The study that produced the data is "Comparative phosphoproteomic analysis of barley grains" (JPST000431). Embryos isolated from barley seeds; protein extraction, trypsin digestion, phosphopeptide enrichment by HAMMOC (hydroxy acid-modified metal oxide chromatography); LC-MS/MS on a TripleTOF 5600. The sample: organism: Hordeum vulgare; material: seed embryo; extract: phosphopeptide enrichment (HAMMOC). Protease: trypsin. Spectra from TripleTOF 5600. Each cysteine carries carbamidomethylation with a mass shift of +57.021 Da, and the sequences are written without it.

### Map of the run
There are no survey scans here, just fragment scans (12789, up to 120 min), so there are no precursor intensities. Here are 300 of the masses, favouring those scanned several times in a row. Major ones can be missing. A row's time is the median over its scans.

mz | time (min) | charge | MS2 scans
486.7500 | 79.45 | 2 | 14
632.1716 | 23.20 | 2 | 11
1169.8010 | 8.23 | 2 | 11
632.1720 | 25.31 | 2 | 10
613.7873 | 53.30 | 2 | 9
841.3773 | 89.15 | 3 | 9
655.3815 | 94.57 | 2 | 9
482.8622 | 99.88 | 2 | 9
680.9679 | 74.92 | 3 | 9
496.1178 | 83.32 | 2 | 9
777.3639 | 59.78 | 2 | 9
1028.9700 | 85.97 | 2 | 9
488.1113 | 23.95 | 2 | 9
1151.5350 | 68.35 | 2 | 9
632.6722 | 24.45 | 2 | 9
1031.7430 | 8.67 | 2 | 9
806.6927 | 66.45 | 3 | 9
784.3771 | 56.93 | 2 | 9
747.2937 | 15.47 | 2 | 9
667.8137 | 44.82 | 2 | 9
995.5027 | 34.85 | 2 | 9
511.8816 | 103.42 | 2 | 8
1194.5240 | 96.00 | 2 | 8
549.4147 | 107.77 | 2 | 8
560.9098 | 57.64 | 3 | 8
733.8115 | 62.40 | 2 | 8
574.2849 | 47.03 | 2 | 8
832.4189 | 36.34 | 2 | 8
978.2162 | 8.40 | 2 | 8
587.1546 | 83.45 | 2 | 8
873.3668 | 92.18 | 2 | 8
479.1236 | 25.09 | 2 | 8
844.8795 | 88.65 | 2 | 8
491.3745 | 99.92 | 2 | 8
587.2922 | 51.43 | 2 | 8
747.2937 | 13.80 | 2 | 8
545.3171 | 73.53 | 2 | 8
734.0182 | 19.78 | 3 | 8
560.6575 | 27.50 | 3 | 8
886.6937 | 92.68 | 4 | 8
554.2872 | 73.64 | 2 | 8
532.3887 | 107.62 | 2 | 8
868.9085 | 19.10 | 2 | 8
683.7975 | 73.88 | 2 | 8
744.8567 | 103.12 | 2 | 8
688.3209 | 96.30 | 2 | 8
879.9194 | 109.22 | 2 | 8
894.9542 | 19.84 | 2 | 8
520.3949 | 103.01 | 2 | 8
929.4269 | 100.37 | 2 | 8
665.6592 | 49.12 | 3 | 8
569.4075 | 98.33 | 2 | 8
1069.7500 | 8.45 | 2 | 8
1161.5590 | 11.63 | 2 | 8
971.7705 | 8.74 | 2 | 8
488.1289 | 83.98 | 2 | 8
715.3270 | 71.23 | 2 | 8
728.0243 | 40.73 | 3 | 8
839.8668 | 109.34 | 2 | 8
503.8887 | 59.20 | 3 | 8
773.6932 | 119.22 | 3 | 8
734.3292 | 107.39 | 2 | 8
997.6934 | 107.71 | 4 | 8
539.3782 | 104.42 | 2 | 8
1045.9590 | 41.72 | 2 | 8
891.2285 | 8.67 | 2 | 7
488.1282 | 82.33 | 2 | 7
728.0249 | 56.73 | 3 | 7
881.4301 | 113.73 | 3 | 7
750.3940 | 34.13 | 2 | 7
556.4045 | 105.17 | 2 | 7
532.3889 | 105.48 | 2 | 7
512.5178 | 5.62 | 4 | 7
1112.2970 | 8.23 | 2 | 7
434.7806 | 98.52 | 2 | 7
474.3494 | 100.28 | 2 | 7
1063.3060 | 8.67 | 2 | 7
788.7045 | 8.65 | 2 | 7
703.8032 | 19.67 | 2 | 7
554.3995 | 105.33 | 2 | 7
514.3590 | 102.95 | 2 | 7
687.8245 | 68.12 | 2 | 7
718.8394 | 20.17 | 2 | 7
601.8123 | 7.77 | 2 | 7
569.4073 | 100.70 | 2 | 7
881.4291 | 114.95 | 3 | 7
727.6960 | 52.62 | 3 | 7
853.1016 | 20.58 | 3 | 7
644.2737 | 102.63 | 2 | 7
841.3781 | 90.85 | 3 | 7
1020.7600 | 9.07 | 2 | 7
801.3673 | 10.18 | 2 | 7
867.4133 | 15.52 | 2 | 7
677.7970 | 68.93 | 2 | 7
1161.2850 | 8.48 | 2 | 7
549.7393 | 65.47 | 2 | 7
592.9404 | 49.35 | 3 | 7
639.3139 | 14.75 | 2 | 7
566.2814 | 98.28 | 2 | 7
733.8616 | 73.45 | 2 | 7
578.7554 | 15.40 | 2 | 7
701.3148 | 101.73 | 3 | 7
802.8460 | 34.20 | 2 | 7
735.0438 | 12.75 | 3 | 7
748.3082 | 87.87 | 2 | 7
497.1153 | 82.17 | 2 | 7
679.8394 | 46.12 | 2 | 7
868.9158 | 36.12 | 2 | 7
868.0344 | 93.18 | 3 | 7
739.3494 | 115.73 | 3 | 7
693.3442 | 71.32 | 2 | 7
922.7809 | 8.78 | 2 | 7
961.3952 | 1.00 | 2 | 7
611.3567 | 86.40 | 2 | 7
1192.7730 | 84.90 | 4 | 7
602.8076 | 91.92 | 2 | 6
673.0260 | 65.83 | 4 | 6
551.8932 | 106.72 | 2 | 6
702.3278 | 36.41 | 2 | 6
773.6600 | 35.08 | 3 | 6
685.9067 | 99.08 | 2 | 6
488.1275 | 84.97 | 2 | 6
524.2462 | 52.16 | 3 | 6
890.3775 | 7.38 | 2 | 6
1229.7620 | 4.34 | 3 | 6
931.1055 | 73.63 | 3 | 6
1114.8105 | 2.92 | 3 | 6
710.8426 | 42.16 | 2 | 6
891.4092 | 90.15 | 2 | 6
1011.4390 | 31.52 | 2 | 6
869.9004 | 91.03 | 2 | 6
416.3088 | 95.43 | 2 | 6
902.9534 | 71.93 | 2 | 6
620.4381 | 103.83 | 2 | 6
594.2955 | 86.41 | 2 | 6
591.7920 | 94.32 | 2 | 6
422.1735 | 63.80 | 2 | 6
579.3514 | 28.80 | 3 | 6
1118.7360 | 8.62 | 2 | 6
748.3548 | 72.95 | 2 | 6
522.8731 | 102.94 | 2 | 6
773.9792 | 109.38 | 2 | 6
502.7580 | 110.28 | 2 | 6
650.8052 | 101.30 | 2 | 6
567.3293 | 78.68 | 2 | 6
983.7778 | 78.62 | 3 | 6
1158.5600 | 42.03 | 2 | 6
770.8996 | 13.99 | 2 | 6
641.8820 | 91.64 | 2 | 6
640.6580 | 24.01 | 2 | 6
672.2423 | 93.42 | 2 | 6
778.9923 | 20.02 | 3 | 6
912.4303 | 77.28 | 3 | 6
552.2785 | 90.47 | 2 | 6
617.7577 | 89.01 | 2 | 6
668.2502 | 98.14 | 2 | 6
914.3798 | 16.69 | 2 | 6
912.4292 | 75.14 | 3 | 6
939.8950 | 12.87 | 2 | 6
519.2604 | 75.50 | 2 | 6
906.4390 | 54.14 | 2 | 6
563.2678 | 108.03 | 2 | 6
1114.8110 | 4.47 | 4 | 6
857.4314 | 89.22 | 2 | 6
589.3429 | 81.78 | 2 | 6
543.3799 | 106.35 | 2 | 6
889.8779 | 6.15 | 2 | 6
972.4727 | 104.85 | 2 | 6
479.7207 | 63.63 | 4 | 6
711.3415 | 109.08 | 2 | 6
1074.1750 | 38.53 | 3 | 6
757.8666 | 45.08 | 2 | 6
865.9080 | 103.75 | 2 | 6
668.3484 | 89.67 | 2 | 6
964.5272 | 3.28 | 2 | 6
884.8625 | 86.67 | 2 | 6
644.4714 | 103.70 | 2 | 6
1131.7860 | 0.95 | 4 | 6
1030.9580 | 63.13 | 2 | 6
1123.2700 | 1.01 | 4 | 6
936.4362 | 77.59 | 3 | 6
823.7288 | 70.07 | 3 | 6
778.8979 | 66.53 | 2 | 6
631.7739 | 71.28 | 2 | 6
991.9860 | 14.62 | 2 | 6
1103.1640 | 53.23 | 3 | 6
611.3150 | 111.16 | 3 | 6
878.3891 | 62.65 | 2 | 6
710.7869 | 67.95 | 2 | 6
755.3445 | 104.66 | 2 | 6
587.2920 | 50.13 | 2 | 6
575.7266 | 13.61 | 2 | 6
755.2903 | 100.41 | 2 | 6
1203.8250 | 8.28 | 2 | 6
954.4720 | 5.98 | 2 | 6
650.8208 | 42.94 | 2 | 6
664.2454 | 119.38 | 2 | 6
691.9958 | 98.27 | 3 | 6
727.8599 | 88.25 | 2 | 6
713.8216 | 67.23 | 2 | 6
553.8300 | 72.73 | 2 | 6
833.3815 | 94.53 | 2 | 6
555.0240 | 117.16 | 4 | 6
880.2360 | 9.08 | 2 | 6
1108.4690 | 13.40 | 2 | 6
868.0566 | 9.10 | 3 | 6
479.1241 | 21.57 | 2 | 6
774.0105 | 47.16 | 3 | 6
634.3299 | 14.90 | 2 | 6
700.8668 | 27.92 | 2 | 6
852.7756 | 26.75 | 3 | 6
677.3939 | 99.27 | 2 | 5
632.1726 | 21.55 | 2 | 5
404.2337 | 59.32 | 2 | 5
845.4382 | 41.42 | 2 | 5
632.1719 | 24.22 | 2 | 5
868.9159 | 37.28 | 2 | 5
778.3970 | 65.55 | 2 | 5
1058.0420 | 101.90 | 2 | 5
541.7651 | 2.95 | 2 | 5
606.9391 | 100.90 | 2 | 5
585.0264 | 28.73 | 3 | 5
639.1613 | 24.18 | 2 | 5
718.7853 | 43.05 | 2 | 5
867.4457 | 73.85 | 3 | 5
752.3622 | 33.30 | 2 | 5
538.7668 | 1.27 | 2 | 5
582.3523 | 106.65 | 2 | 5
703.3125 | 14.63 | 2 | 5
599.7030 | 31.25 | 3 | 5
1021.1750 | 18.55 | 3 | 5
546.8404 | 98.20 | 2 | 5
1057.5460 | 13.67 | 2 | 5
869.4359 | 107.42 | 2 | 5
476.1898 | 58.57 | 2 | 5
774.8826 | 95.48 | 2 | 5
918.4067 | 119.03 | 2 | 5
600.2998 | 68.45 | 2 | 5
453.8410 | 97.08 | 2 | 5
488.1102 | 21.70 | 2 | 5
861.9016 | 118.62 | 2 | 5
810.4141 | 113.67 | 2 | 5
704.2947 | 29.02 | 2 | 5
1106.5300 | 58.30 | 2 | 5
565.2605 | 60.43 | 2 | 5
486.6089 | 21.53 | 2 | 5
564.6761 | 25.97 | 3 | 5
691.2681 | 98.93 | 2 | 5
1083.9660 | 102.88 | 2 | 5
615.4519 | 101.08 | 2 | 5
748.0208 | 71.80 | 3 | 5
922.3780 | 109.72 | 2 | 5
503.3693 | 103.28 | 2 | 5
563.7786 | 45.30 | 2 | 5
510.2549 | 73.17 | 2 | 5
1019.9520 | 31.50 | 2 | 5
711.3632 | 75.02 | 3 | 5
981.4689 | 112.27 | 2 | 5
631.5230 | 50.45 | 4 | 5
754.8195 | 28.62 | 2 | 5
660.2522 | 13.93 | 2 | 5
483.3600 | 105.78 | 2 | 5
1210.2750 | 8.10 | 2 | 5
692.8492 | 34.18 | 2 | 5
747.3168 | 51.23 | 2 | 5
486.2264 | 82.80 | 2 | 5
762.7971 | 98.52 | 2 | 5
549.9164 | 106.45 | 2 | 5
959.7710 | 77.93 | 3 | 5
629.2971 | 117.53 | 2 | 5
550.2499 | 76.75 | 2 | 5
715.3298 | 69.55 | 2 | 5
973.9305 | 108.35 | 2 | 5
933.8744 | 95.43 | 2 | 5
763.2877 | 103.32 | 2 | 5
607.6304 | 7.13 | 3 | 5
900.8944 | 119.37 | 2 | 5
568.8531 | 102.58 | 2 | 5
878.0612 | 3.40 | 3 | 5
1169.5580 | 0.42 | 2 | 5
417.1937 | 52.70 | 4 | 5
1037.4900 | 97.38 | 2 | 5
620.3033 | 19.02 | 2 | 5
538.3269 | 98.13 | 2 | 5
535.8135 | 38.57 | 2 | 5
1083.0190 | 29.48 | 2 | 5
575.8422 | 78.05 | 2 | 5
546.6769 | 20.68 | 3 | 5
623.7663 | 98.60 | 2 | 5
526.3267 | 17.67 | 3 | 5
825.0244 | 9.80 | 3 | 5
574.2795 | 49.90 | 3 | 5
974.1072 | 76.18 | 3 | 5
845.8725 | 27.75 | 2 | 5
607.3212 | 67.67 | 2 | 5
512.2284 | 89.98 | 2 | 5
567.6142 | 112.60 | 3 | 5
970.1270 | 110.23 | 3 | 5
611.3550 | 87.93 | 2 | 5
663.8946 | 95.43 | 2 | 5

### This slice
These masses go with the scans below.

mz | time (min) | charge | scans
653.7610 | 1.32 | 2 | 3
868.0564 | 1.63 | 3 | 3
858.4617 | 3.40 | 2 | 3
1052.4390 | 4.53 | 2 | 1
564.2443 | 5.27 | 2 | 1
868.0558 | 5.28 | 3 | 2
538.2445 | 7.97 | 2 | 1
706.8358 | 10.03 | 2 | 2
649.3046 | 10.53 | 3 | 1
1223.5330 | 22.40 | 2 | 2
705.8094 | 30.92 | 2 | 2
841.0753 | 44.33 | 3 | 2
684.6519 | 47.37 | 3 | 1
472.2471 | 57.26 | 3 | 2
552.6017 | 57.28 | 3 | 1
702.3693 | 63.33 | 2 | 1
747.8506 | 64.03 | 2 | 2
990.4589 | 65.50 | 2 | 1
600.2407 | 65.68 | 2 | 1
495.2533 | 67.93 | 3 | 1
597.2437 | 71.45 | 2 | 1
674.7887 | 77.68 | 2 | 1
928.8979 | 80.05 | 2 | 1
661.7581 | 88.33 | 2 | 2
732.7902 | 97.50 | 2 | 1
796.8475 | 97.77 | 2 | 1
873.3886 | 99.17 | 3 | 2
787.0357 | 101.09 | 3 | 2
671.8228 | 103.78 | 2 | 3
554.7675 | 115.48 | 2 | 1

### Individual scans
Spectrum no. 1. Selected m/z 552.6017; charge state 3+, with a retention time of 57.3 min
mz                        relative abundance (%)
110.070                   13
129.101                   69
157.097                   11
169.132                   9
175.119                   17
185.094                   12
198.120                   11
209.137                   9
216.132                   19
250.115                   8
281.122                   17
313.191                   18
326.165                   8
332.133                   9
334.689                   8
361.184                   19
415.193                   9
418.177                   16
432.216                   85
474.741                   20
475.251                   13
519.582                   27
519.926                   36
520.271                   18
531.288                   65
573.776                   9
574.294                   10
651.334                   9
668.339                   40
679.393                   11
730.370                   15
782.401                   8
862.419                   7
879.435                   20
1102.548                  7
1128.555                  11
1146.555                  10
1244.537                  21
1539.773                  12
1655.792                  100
Peak assignments: 110.070 = Imm-H; 169.132 = a2; 175.119 = y1; 198.120 = b4-17^2; 216.132 = internal SK; 326.165 = y6-17^2; 361.184 = y3; 415.193 = y4-17; 432.216 = y4; 474.741 = y9-98^2; 531.288 = y5; 573.776 = y11-98^2; 651.334 = y6-17; 668.339 = y6; 782.401 = y7; 862.419 = y8-17; 879.435 = y8; 1146.555 = y11-98; 1244.537 = y11; 1655.792 = prec
Interpretation: VPSKPTS[Phospho]PNHVAGER (near certain)

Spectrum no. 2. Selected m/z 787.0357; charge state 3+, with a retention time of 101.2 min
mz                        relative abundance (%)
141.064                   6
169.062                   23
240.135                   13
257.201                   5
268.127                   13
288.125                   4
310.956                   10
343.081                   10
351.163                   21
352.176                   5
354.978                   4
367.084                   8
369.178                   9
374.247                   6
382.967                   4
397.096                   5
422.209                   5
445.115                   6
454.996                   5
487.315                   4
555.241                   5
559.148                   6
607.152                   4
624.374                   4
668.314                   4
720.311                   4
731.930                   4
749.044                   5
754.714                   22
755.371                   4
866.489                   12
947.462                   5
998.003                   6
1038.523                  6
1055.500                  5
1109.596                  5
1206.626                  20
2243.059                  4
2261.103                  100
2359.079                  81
Peak assignments: 169.062 = b2-98; 268.127 = b3-98; 369.178 = b4-98; 487.315 = y4; 555.241 = b6-98; 624.374 = y5; 866.489 = y9; 1038.523 = y11; 1055.500 = b10-98; 1206.626 = y13; 2359.079 = prec
Interpretation: [Acetyl]-S[Phospho]GVTADEDKKPAGDGGGAHINLK (very likely)

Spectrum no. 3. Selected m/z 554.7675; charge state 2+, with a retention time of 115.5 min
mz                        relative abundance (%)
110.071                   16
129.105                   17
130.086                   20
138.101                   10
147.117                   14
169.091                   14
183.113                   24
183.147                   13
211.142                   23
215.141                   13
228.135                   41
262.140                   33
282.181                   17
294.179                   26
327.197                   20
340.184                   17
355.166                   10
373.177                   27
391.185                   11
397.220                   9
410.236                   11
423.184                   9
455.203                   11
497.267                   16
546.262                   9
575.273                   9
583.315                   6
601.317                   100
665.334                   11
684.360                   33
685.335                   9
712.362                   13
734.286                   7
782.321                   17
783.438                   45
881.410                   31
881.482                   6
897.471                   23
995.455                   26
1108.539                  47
Peak assignments: 130.086 = y1-17; 228.135 = b2; 262.140 = y2; 327.197 = b3; 373.177 = y3-18; 391.185 = y3; 410.236 = b4-98; 546.262 = prec-17^2; 583.315 = y5-18; 601.317 = y5; 684.360 = y6-98; 782.321 = y6; 783.438 = y7-98; 881.410 = y7; 897.471 = y8-98; 995.455 = y8; 1108.539 = prec
Interpretation: INVT[Phospho]PLEDK (near certain)

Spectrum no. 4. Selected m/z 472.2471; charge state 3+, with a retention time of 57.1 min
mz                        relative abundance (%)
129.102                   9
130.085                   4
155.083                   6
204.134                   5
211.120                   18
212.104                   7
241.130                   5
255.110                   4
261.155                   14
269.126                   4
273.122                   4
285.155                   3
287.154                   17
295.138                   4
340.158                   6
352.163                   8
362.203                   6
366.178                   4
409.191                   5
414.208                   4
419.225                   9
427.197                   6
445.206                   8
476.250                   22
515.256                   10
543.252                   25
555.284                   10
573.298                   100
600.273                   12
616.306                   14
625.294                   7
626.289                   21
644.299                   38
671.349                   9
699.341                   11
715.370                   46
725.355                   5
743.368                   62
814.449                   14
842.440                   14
Peak assignments: 129.102 = y1-18; 130.085 = y1-17; 204.134 = y2; 211.120 = b2-17; 212.104 = internal PGG; 261.155 = y3; 287.154 = y7^2; 340.158 = b3-17; 362.203 = y4; 414.208 = b4; 419.225 = y5; 427.197 = internal PGGTGG; 476.250 = y6; 515.256 = a5; 543.252 = b5; 555.284 = y7-18; 573.298 = y7; 616.306 = a6; 626.289 = b6-18; 644.299 = b6; 715.370 = a7; 725.355 = b7-18; 743.368 = b7; 842.440 = b8
Interpretation: AREGETVVPGGTGGK (near certain)

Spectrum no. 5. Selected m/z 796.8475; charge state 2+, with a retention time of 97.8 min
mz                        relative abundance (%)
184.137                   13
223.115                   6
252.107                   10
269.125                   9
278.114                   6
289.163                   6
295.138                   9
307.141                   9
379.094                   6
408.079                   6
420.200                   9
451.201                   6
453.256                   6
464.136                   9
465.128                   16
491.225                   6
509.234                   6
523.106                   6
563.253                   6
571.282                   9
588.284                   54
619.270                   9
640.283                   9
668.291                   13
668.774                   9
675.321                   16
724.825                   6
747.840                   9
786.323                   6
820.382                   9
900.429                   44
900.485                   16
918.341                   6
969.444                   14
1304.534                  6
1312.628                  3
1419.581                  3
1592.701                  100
Peak assignments: 269.125 = internal GPN; 289.163 = y2; 420.200 = y3; 509.234 = b6-17; 588.284 = y5; 668.291 = y12^2; 675.321 = y6; 724.825 = y13^2; 820.382 = b9-98; 900.429 = y8; 969.444 = y9-98; 1304.534 = b13
Interpretation: GSLGPNS[Phospho]PQSPAMNR (near certain)

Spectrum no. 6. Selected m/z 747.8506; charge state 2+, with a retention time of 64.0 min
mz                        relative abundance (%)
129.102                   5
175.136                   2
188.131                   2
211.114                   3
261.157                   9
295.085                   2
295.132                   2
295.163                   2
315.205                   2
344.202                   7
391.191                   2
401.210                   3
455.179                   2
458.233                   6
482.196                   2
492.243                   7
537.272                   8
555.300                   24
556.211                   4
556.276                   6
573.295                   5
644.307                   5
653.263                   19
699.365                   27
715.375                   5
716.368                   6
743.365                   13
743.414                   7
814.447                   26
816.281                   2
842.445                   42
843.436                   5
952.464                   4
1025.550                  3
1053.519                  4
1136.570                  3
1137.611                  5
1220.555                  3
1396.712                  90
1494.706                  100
Against scan 4, this peptide measures about 79.97 Da heavier. The peaks in common include scan 4's b6, b7, b8 and y3. Shifted by that mass: scan 4's y6 to 556.211, y7 to 653.263.
Peak assignments: 129.102 = y1-18; 261.157 = y3; 401.210 = y5-98; 458.233 = y6-98; 556.211 = y6; 644.307 = b6; 653.263 = y7; 715.375 = a7; 743.365 = b7; 814.447 = a8; 842.445 = b8; 952.464 = y10; 1053.519 = b11; 1136.570 = b12-98
Interpretation: AREGETVVPGGT[Phospho]GGK (near certain)

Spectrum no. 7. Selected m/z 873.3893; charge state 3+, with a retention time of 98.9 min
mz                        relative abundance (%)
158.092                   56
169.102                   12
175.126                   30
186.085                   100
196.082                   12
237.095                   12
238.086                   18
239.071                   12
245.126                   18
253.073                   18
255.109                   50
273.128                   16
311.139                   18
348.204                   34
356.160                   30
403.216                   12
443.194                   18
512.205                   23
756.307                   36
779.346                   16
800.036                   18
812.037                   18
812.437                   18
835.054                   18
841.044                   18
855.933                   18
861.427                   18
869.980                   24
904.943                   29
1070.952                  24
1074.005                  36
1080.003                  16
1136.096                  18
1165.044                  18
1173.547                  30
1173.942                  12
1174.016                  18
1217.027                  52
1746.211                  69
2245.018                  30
Peak assignments: 158.092 = a2; 186.085 = b2; 245.126 = a3; 255.109 = b3-18; 356.160 = b4-18; 443.194 = b5-18; 812.437 = y16-98^2; 855.933 = y17-98^2; 861.427 = y16^2; 904.943 = y17^2; 1070.952 = y20-17^2; 1074.005 = y21-98^2; 1173.547 = y22^2; 1217.027 = y23^2; 2245.018 = y21
Interpretation: NASTSSDM[Oxidation]SSLASQGT[Phospho]PSNSAPLRR (long shot); else NASTSSDM[Oxidation]SSLASQGTPSNS[Phospho]APLRR (long shot); else NASTSSDM[Oxidation]SSLASQGTPS[Phospho]NSAPLRR (long shot); else NASTSSDM[Oxidation]SSLAS[Phospho]QGTPSNSAPLRR (long shot)

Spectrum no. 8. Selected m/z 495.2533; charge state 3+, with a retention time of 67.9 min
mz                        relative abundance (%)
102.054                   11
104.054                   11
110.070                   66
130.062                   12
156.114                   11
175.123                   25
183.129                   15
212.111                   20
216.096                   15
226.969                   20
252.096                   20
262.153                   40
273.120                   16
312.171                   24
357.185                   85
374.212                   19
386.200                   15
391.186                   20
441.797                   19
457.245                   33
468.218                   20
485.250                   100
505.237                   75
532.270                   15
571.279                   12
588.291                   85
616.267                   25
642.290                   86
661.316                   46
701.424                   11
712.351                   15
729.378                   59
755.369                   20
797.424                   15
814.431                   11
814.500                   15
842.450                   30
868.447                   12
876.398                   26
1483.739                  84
Peak assignments: 102.054 = Imm-E; 104.054 = Imm-M; 110.070 = Imm-H; 262.153 = y2; 357.185 = b3; 391.186 = y3; 468.218 = b4-17; 485.250 = b4; 505.237 = y4; 642.290 = y5; 712.351 = b6-17; 729.378 = b6; 755.369 = y6; 842.450 = b7; 868.447 = y7; 1483.739 = prec
Interpretation: RAEQMLIHNESR (near certain)

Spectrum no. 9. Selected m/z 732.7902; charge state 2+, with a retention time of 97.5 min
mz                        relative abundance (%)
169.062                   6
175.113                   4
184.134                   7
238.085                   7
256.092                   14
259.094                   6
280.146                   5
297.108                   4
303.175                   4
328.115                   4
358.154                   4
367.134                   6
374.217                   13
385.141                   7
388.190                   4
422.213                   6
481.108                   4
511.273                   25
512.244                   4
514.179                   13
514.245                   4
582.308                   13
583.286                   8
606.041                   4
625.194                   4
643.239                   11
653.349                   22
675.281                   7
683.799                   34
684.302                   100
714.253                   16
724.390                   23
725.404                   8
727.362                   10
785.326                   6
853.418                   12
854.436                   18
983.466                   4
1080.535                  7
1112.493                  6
Peak assignments: 169.062 = b2-18; 256.092 = b3-98; 259.094 = internal EE; 303.175 = y3; 374.217 = y4; 385.141 = b4-98; 511.273 = y5; 514.179 = b5-98; 582.308 = y6; 653.349 = y7; 683.799 = prec-98^2; 714.253 = b7-98; 724.390 = y8; 853.418 = y9
Interpretation: [Acetyl]-SGS[Phospho]EEEAAAHAAGR (toss-up); else [Acetyl]-S[Phospho]GSEEEAAAHAAGR (toss-up)

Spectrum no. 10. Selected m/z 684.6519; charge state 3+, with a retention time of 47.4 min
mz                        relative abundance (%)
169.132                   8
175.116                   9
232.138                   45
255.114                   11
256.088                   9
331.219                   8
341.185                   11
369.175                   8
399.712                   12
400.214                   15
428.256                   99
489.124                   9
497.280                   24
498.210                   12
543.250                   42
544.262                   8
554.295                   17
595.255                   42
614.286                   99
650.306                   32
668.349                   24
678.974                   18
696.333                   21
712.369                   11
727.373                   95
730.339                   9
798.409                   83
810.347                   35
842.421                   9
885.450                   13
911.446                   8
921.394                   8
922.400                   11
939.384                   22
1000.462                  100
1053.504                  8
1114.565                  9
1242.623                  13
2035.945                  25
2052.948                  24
Peak assignments: 175.116 = y1; 232.138 = y2; 399.712 = b8^2; 428.256 = y4; 497.280 = y5-98; 543.250 = b5; 595.255 = y5; 614.286 = b6; 678.974 = prec-17^3; 712.369 = y7-98; 727.373 = b7; 798.409 = b8; 810.347 = y7; 885.450 = b9; 921.394 = y8-18; 939.384 = y8; 1000.462 = b10
Interpretation: DRGVDALASDLENTS[Phospho]PVGR (near certain)

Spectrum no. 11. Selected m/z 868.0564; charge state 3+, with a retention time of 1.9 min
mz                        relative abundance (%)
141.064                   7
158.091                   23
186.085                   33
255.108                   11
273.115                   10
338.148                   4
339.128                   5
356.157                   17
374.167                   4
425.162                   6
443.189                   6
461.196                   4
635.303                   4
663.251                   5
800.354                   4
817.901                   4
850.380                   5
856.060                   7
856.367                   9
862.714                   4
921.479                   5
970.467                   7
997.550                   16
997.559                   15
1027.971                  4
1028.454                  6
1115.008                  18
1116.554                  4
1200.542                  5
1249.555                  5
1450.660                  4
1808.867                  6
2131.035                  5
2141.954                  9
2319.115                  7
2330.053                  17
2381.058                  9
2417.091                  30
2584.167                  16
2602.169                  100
Peak assignments: 158.091 = a2; 186.085 = b2; 255.108 = b3-18; 273.115 = b3; 356.157 = b4-18; 374.167 = b4; 443.189 = b5-18; 461.196 = b5; 663.251 = b7; 817.901 = y15^2; 921.479 = y18-98^2; 970.467 = y18^2; 997.550 = y9; 1027.971 = y19^2; 1115.008 = y21^2; 1116.554 = y22-98^2; 1200.542 = y23-17^2; 1450.660 = y13; 1808.867 = y17; 2131.035 = y21-98; 2141.954 = y20; 2319.115 = y23-98; 2330.053 = y22; 2417.091 = y23
Interpretation: NASTSSDMSSLASQGT[Phospho]PSNSAPLRR (likely); else NASTSSDMSSLAS[Phospho]QGTPSNSAPLRR (long shot)

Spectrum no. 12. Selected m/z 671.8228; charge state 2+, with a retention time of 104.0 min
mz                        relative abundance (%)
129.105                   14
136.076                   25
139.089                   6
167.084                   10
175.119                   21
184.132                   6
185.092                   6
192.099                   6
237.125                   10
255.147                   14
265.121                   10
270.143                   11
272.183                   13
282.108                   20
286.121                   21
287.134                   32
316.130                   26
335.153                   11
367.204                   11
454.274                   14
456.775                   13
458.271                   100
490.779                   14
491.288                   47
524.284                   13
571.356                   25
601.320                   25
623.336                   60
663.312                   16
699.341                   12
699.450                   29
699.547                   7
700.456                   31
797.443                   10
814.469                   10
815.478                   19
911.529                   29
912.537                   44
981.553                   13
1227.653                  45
Peak assignments: 136.076 = Imm-Y; 175.119 = y1; 237.125 = a2; 265.121 = b2; 458.271 = y4; 490.779 = y9-98^2; 571.356 = y5; 663.312 = prec-17^2; 699.450 = y6; 797.443 = y7-17; 814.469 = y7; 911.529 = y8
Interpretation: YTS[Phospho]PDKLPSVR (near certain)

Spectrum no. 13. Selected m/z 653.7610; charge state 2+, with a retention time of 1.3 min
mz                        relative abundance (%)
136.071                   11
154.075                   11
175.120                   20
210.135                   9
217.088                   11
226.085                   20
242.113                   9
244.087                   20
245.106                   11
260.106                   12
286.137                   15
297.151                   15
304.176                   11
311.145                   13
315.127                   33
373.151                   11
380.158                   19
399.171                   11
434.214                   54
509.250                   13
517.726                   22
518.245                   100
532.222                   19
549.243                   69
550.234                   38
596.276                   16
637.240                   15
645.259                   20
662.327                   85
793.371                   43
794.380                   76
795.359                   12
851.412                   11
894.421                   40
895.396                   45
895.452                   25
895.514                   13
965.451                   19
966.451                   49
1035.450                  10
Peak assignments: 175.120 = y1; 315.127 = b4-98; 434.214 = y3; 532.222 = y4-17; 549.243 = y4; 645.259 = prec-17^2; 662.327 = y5; 793.371 = y6; 894.421 = y7; 965.451 = y8; 1035.450 = y9-17
Interpretation: SS[Phospho]SATMLDMQR (toss-up); else S[Phospho]SSATMLDMQR (long shot); else SSS[Phospho]ATMLDMQR (long shot)

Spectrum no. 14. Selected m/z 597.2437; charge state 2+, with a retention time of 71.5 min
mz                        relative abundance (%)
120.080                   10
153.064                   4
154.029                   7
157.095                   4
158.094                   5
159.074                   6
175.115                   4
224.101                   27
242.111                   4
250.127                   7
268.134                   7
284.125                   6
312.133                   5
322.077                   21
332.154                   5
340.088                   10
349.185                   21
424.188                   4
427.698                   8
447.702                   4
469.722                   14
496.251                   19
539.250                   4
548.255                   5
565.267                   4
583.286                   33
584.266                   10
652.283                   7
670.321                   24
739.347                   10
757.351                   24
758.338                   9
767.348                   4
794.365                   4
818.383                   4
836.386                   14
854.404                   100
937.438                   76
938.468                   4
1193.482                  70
Peak assignments: 120.080 = Imm-F; 158.094 = y1-17; 159.074 = b2; 242.111 = b3-98; 322.077 = b3-18; 332.154 = y3-17; 340.088 = b3; 349.185 = y3; 427.698 = y8^2; 496.251 = y4; 548.255 = prec-98^2; 565.267 = y5-18; 583.286 = y5; 670.321 = y6; 739.347 = y7-18; 757.351 = y7; 836.386 = y8-18; 854.404 = y8; 937.438 = y9-98; 1193.482 = prec
Interpretation: AST[Phospho]PSSSFSSR (very likely); else AS[Phospho]TPSSSFSSR (long shot)

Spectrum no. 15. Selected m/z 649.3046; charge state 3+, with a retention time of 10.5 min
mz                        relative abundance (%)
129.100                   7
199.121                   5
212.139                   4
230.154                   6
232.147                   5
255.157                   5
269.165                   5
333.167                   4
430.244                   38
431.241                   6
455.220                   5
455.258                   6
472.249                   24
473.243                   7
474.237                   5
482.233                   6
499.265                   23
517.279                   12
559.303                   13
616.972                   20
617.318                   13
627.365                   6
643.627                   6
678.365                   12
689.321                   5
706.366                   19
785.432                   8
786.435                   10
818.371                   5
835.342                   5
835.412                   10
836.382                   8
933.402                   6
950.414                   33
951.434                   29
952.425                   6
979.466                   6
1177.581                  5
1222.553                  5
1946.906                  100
Peak assignments: 430.244 = y4; 455.220 = b4-17; 472.249 = b4; 499.265 = y5-98; 627.365 = y6-98; 643.627 = prec-17^3; 689.321 = b6-17; 706.366 = b6; 785.432 = y8-98; 818.371 = b7-17; 933.402 = b8-17; 950.414 = b8; 979.466 = y9-17; 1222.553 = y11-18
Interpretation: RSLDSFEDLGTKS[Phospho]PTGR (very likely); else RSLDSFEDLGT[Phospho]KSPTGR (long shot)

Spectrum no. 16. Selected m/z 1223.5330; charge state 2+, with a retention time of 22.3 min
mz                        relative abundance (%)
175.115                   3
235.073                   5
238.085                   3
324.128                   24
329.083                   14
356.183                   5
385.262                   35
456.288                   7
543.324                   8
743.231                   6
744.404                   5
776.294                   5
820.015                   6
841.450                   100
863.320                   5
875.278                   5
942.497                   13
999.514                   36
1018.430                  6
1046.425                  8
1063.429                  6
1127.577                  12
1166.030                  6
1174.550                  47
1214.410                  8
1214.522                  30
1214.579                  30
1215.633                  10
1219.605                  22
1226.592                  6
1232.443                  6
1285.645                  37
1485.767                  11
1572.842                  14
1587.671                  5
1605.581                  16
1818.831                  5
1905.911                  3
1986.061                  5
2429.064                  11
Peak assignments: 385.262 = y3; 456.288 = y4; 543.324 = y5; 743.231 = b7; 744.404 = y7; 776.294 = b8-98; 841.450 = y8; 863.320 = b9-98; 942.497 = y9; 999.514 = y10; 1063.429 = b11-98; 1127.577 = y11; 1174.550 = prec-98^2; 1214.522 = prec-18^2; 1232.443 = b12; 1285.645 = y13; 1485.767 = y15; 1605.581 = b16; 1818.831 = y18; 1905.911 = y19
Interpretation: NASTS[Phospho]SDMSSLASQGTPSNSAPLR (long shot); else NAS[Phospho]TSSDMSSLASQGTPSNSAPLR (long shot); else NAST[Phospho]SSDMSSLASQGTPSNSAPLR (long shot); else NASTSS[Phospho]DMSSLASQGTPSNSAPLR (long shot)

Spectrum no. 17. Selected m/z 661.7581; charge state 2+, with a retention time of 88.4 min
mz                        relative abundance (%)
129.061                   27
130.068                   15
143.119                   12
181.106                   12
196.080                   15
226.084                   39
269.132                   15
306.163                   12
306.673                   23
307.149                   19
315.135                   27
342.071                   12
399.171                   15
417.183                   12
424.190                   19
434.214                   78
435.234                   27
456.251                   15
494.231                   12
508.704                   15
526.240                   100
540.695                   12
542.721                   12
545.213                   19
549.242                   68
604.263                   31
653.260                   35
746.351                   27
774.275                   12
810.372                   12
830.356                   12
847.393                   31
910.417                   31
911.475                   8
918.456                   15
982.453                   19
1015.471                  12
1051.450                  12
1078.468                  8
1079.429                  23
Peak assignments: 315.135 = b4-98; 342.071 = b3; 434.214 = y3; 526.240 = y9-17^2; 549.242 = y4; 774.275 = b7; 910.417 = y7; 1051.450 = y9-17
Interpretation: S[Phospho]SSATM[Oxidation]LDMQR (toss-up); else SS[Phospho]SATM[Oxidation]LDMQR (long shot); else SSS[Phospho]ATM[Oxidation]LDMQR (long shot)

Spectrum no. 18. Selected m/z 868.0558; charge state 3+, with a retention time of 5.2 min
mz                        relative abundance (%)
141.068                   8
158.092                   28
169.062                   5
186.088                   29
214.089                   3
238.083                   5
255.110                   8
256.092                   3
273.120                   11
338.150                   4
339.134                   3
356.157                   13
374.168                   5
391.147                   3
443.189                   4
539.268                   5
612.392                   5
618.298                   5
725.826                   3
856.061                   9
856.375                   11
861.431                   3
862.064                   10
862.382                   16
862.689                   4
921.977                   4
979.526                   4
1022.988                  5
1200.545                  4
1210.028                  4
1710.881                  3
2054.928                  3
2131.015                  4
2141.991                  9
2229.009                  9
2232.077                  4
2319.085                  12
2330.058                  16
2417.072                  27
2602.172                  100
Peak assignments: 158.092 = a2; 169.062 = b2-17; 186.088 = b2; 255.110 = b3-18; 256.092 = b3-17; 273.120 = b3; 356.157 = b4-18; 374.168 = b4; 391.147 = internal TSSD; 443.189 = b5-18; 539.268 = y9^2; 612.392 = y5; 618.298 = y11^2; 861.431 = y16^2; 862.064 = prec-18^3; 862.382 = prec-17^3; 979.526 = y9-98; 1200.545 = y23-17^2; 1710.881 = y17-98; 2054.928 = y19; 2131.015 = y21-98; 2141.991 = y20; 2229.009 = y21; 2232.077 = y22-98; 2319.085 = y23-98; 2330.058 = y22; 2417.072 = y23; 2602.172 = prec
Interpretation: NASTSSDMSSLASQGTPSNS[Phospho]APLRR (toss-up); else NASTSSDMSSLASQGTPS[Phospho]NSAPLRR (long shot); else NASTSSDMSSLASQGT[Phospho]PSNSAPLRR (long shot)

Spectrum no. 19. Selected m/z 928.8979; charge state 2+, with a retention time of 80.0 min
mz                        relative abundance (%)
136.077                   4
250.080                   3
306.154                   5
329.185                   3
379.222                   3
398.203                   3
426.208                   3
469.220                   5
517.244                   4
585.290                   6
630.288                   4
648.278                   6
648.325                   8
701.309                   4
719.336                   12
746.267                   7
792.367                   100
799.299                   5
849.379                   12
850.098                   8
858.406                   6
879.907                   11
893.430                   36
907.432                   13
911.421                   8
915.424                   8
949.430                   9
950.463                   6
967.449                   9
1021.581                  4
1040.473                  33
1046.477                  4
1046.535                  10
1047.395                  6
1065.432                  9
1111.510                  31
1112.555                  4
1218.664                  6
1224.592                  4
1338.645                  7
Peak assignments: 136.077 = Imm-Y; 306.154 = y2; 469.220 = y3; 719.336 = b7-98; 746.267 = b6; 792.367 = y6; 799.299 = b7-18; 879.907 = prec-98^2; 893.430 = y7; 967.449 = b9-98; 1040.473 = y8; 1047.395 = b9-18; 1065.432 = b9; 1111.510 = y9; 1224.592 = y10; 1338.645 = y11
Interpretation: S[Phospho]YSTNLAFTPPEYMR (toss-up); else SYS[Phospho]TNLAFTPPEYMR (long shot); else SYST[Phospho]NLAFTPPEYMR (long shot); else SY[Phospho]STNLAFTPPEYMR (long shot)

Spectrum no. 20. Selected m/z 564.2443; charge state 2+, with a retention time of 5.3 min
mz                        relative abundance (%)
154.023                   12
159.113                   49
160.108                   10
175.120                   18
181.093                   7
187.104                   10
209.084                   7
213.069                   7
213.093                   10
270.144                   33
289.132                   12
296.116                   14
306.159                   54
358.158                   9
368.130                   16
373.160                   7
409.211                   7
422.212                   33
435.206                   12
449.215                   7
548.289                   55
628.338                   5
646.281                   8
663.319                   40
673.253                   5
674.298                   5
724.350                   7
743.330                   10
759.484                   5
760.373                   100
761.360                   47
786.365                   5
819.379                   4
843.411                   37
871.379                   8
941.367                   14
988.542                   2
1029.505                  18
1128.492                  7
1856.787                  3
Peak assignments: 159.113 = a2; 175.120 = y1; 270.144 = b3-98; 289.132 = y2-17; 306.159 = y2; 368.130 = b3; 422.212 = y7-98^2; 435.206 = y3; 548.289 = y4; 646.281 = y5-17; 663.319 = y5; 724.350 = b7-98; 743.330 = y6-17; 760.373 = y6; 843.411 = y7-98; 941.367 = y7
Interpretation: SVT[Phospho]PDLEMR (near certain)

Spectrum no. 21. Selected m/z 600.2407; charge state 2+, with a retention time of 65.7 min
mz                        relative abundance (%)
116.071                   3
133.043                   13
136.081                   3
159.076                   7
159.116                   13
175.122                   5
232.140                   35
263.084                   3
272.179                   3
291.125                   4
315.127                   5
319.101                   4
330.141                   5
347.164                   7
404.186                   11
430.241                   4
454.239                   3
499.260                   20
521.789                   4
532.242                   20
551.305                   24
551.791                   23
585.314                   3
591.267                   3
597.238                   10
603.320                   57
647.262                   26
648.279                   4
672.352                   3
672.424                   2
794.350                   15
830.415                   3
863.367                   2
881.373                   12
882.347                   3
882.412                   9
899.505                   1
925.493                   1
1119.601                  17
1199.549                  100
Peak assignments: 133.043 = Imm-C(cam); 159.076 = b2; 175.122 = y1; 232.140 = y2; 319.101 = b3; 330.141 = y3-17; 347.164 = y3; 404.186 = y4; 532.242 = y6; 647.262 = y7; 794.350 = y8; 863.367 = y9-18; 881.373 = y9
Interpretation: TGCSFDGAGN[Deamidated]GR (near certain)

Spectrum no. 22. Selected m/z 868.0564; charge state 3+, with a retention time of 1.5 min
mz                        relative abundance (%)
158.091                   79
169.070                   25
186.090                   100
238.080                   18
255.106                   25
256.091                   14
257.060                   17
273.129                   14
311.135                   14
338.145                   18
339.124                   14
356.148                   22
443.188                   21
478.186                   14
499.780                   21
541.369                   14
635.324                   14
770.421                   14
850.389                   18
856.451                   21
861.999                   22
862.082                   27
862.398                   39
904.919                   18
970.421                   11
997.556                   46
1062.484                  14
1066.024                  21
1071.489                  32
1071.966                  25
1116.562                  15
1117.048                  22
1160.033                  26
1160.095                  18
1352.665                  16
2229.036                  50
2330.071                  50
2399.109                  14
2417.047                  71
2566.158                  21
Peak assignments: 158.091 = a2; 186.090 = b2; 255.106 = b3-18; 256.091 = b3-17; 443.188 = b5-18; 862.398 = prec-17^3; 904.919 = y17^2; 997.556 = y9; 1062.484 = y20-18^2; 1066.024 = y21-98^2; 1071.489 = y20^2; 1160.033 = y23-98^2; 2229.036 = y21; 2330.071 = y22; 2399.109 = y23-18; 2417.047 = y23
Interpretation: NASTSSDMSSLASQGT[Phospho]PSNSAPLRR (toss-up); else NASTSSDMSSLAS[Phospho]QGTPSNSAPLRR (long shot); else NASTSSDMS[Phospho]SLASQGTPSNSAPLRR (long shot); else NASTSSDMSS[Phospho]LASQGTPSNSAPLRR (long shot)

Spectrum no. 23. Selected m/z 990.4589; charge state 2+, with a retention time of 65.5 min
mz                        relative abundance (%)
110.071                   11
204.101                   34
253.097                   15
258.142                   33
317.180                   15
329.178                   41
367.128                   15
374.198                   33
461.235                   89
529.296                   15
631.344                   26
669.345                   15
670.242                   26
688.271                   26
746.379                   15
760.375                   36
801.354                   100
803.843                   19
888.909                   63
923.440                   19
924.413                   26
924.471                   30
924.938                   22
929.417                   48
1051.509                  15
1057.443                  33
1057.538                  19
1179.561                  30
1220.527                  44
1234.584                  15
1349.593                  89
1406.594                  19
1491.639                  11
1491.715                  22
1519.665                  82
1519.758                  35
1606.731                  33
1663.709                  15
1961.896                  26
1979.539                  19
Peak assignments: 110.071 = Imm-H; 204.101 = y2; 253.097 = b2; 258.142 = internal GIS; 317.180 = y3; 374.198 = y4; 461.235 = y5; 631.344 = y7; 688.271 = b6; 760.375 = y8; 801.354 = b7; 888.909 = b16^2; 923.440 = y9; 924.413 = b17^2; 929.417 = b8; 1051.509 = y10; 1179.561 = y11; 1220.527 = b10; 1349.593 = b11; 1406.594 = b12; 1519.665 = b13; 1606.731 = b14; 1663.709 = b15
Interpretation: DHNYSALQQYEGISGLAN (near certain)

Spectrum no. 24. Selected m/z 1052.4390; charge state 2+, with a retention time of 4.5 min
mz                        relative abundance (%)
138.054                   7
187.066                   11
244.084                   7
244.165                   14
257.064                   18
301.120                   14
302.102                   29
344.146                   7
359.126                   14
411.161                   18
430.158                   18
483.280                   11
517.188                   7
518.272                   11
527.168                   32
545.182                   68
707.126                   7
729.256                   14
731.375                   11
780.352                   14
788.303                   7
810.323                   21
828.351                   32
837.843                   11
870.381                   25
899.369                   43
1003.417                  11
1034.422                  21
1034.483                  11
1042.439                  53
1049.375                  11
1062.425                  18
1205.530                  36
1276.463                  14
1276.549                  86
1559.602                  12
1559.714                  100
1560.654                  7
Peak assignments: 244.165 = y2; 302.102 = b3; 411.161 = y3; 430.158 = b5; 517.188 = a6; 527.168 = b6-18; 545.182 = b6; 729.256 = b8; 731.375 = y15-98^2; 780.352 = y15^2; 810.323 = b9-18; 828.351 = b9; 870.381 = y8; 899.369 = b10; 1042.439 = y10; 1062.425 = b11; 1205.530 = y11; 1276.549 = y12; 1559.714 = y15
Interpretation: GEDAGDPSVAYGDSTTGIS[Phospho]PK (near certain)

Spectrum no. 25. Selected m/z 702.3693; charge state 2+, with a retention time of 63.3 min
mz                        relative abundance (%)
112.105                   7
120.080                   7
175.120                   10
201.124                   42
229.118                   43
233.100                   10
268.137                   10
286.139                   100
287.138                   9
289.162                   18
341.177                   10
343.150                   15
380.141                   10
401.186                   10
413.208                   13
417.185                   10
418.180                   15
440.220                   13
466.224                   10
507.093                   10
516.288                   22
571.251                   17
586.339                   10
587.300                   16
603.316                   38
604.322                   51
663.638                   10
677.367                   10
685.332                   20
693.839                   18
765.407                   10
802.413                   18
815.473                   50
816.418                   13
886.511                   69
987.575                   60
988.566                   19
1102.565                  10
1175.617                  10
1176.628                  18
Peak assignments: 175.120 = y1; 201.124 = a2; 229.118 = b2; 286.139 = b3; 289.162 = y2; 417.185 = b4; 516.288 = y4; 571.251 = b6-18; 603.316 = y5; 815.473 = y7; 886.511 = y8; 1175.617 = y11
Interpretation: DLGMTALVSQVNR (near certain)

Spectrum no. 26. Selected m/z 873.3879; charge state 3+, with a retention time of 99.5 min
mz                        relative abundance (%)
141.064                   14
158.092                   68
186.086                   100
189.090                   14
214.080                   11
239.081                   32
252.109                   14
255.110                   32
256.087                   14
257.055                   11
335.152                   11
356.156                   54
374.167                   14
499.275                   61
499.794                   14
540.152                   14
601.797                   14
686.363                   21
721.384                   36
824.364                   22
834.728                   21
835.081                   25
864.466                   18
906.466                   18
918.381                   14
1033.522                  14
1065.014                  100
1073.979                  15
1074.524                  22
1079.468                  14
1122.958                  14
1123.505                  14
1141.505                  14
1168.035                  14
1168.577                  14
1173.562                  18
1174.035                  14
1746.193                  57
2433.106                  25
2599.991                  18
Peak assignments: 158.092 = a2; 186.086 = b2; 255.110 = b3-18; 356.156 = b4-18; 374.167 = b4; 499.275 = y9^2; 721.384 = y14^2; 1079.468 = y20^2; 1168.035 = y23-98^2; 2433.106 = y23
Interpretation: NASTSSDM[Oxidation]S[Phospho]SLASQGTPSNSAPLRR (long shot); else NASTSSDM[Oxidation]SS[Phospho]LASQGTPSNSAPLRR (long shot); else NASTSS[Phospho]DM[Oxidation]SSLASQGTPSNSAPLRR (long shot); else NASTSSDM[Oxidation]SSLASQGT[Phospho]PSNSAPLRR (long shot)

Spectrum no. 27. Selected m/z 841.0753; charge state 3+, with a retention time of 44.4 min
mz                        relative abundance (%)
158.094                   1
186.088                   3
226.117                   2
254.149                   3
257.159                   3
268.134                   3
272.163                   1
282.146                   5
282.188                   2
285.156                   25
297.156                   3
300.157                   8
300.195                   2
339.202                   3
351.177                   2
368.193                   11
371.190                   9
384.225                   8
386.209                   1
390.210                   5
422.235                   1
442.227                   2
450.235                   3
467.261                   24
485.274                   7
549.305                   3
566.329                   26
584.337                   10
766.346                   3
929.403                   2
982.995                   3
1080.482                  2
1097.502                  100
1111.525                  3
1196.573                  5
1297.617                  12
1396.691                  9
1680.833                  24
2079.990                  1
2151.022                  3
Peak assignments: 272.163 = a3; 282.146 = b3-18; 300.157 = b3; 371.190 = b4; 442.227 = b5; 982.995 = y21^2; 1111.525 = y24^2; 2079.990 = y22; 2151.022 = y23
Interpretation: [Acetyl]-ASVAADPQAALAGAGTPPHSGS[Phospho]PVAAK (toss-up); else [Acetyl]-ASVAADPQAALAGAGT[Phospho]PPHSGSPVAAK (long shot); else [Acetyl]-ASVAADPQAALAGAGTPPHS[Phospho]GSPVAAK (long shot)

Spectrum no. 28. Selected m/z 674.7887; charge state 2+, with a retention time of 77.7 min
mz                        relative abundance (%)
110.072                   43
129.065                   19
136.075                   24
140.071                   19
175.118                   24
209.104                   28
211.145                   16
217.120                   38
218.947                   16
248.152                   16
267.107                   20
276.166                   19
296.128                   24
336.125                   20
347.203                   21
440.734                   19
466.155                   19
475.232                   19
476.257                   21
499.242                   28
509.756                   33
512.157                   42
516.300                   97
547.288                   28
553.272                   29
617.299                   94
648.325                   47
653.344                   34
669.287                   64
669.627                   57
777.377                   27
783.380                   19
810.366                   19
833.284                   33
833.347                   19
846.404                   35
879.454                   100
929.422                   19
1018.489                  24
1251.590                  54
Peak assignments: 110.072 = Imm-H; 129.065 = b2; 175.118 = y1; 516.300 = y4; 653.344 = y5; 833.284 = b8; 879.454 = y7
Interpretation: GASSS[Phospho]PEHPLMR (toss-up); else GAS[Phospho]SSPEHPLMR (long shot); else GASS[Phospho]SPEHPLMR (long shot)

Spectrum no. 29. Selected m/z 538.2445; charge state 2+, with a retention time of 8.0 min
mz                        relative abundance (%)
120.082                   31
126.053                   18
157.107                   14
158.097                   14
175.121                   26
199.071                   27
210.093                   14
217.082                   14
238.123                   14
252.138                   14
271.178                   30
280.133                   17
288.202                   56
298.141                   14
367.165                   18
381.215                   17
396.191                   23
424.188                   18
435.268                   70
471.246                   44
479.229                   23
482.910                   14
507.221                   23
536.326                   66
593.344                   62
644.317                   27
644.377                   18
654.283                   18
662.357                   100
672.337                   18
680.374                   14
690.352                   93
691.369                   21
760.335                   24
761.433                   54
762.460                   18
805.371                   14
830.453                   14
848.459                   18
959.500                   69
Peak assignments: 120.082 = Imm-F; 157.107 = y1-18; 175.121 = y1; 199.071 = b2-18; 217.082 = b2; 271.178 = y2-17; 288.202 = y2; 298.141 = b3-18; 381.215 = y7-98^2; 435.268 = y3; 536.326 = y4; 593.344 = y5; 662.357 = y6-98; 760.335 = y6; 761.433 = y7-98; 848.459 = y8-98
Interpretation: ESVS[Phospho]GTFIR (near certain)

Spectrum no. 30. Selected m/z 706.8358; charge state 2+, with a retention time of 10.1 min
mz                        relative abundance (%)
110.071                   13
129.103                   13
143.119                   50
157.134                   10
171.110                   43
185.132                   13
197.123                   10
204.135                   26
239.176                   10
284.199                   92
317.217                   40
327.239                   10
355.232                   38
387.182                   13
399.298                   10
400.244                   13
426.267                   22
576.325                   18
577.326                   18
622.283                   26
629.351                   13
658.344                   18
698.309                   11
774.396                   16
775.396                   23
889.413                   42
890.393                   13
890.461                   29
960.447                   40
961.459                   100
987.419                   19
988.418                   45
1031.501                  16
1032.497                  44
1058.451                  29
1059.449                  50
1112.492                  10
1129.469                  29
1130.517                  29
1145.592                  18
Peak assignments: 129.103 = y1-18; 143.119 = a2; 171.110 = b2; 204.135 = y2; 284.199 = b3; 317.217 = y3; 327.239 = a4; 355.232 = b4; 426.267 = b5; 576.325 = y6; 698.309 = prec-17^2; 774.396 = y8-98; 889.413 = y9-98; 960.447 = y10-98; 987.419 = y9; 1031.501 = y11-98; 1058.451 = y10; 1129.469 = y11
Interpretation: GILAADES[Phospho]TGTIGK (very likely); else GILAADEST[Phospho]GTIGK (long shot)

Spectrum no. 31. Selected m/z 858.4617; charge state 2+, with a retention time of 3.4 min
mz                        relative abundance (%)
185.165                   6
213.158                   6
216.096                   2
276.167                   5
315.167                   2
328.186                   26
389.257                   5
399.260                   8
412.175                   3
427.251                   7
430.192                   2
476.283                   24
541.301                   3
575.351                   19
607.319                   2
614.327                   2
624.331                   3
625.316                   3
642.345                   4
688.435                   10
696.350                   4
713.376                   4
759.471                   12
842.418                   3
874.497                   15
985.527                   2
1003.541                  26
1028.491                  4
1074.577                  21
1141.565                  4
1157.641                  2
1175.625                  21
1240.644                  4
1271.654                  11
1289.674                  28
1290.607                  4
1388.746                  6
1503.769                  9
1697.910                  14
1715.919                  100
Peak assignments: 276.167 = y2; 328.186 = b3; 399.260 = a4; 427.251 = b4; 696.350 = b7-17; 713.376 = b7; 985.527 = y8-18; 1003.541 = y8; 1271.654 = y11-18; 1289.674 = y11; 1388.746 = y12; 1715.919 = prec
Interpretation: DVLVSAQKVPDKCTR (likely); else DVLVSQAKVPDKCTR (long shot)

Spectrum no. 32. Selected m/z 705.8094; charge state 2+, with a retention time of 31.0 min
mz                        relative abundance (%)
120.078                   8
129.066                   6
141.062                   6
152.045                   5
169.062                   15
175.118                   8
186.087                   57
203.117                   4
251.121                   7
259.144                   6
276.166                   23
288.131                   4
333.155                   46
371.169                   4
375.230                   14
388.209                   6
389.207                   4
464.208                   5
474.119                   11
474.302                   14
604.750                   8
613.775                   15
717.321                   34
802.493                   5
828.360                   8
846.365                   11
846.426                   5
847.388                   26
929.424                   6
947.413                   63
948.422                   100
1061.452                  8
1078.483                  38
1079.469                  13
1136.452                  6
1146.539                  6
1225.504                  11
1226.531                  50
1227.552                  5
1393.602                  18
Peak assignments: 120.078 = Imm-F; 169.062 = b2-17; 175.118 = y1; 186.087 = b2; 259.144 = y2-17; 276.166 = y2; 333.155 = b3; 375.230 = y3; 474.302 = y4; 604.750 = y9-17^2; 717.321 = y5; 828.360 = y6-18; 846.365 = y6; 929.424 = y7-18; 947.413 = y7; 1061.452 = y8-17; 1078.483 = y8
Interpretation: GQFMTEY[Phospho]VVTR (near certain)

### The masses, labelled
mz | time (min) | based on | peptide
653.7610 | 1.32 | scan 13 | SS[Phospho]SATMLDMQR (site uncertain)
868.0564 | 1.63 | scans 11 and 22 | NASTSSDMSSLASQGT[Phospho]PSNSAPLRR (site uncertain)
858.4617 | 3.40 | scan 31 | DVLVSAQKVPDKCTR (uncertain)
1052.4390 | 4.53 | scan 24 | GEDAGDPSVAYGDSTTGIS[Phospho]PK
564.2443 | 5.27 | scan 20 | SVT[Phospho]PDLEMR
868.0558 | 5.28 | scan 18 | NASTSSDMSSLASQGTPSNS[Phospho]APLRR (site uncertain)
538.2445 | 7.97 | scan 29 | ESVS[Phospho]GTFIR
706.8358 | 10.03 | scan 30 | GILAADES[Phospho]TGTIGK (site uncertain)
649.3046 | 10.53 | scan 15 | RSLDSFEDLGTKS[Phospho]PTGR (site uncertain)
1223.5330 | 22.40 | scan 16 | NASTS[Phospho]SDMSSLASQGTPSNSAPLR (site uncertain)
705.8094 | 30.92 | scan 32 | GQFMTEY[Phospho]VVTR
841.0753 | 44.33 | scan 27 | [Acetyl]-ASVAADPQAALAGAGTPPHSGS[Phospho]PVAAK (only a guess)
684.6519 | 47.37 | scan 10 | DRGVDALASDLENTS[Phospho]PVGR
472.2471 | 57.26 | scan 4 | AREGETVVPGGTGGK
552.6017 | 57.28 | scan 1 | VPSKPTS[Phospho]PNHVAGER
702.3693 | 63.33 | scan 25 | DLGMTALVSQVNR
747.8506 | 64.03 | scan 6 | AREGETVVPGGT[Phospho]GGK
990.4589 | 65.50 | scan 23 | DHNYSALQQYEGISGLAN
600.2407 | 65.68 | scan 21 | TGCSFDGAGN[Deamidated]GR
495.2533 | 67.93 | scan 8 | RAEQMLIHNESR
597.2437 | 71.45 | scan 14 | AST[Phospho]PSSSFSSR (site uncertain)
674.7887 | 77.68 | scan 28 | GASSS[Phospho]PEHPLMR (site uncertain)
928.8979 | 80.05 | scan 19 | S[Phospho]YSTNLAFTPPEYMR (site uncertain)
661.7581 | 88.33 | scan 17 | S[Phospho]SSATM[Oxidation]LDMQR (site uncertain)
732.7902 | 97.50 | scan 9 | [Acetyl]-SGS[Phospho]EEEAAAHAAGR (site uncertain)
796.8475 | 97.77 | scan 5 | GSLGPNS[Phospho]PQSPAMNR
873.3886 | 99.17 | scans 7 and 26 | NASTSSDM[Oxidation]SSLASQGT[Phospho]PSNSAPLRR (only a guess)
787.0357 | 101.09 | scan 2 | [Acetyl]-S[Phospho]GVTADEDKKPAGDGGGAHINLK
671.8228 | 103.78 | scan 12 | YTS[Phospho]PDKLPSVR
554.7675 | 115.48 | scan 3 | INVT[Phospho]PLEDK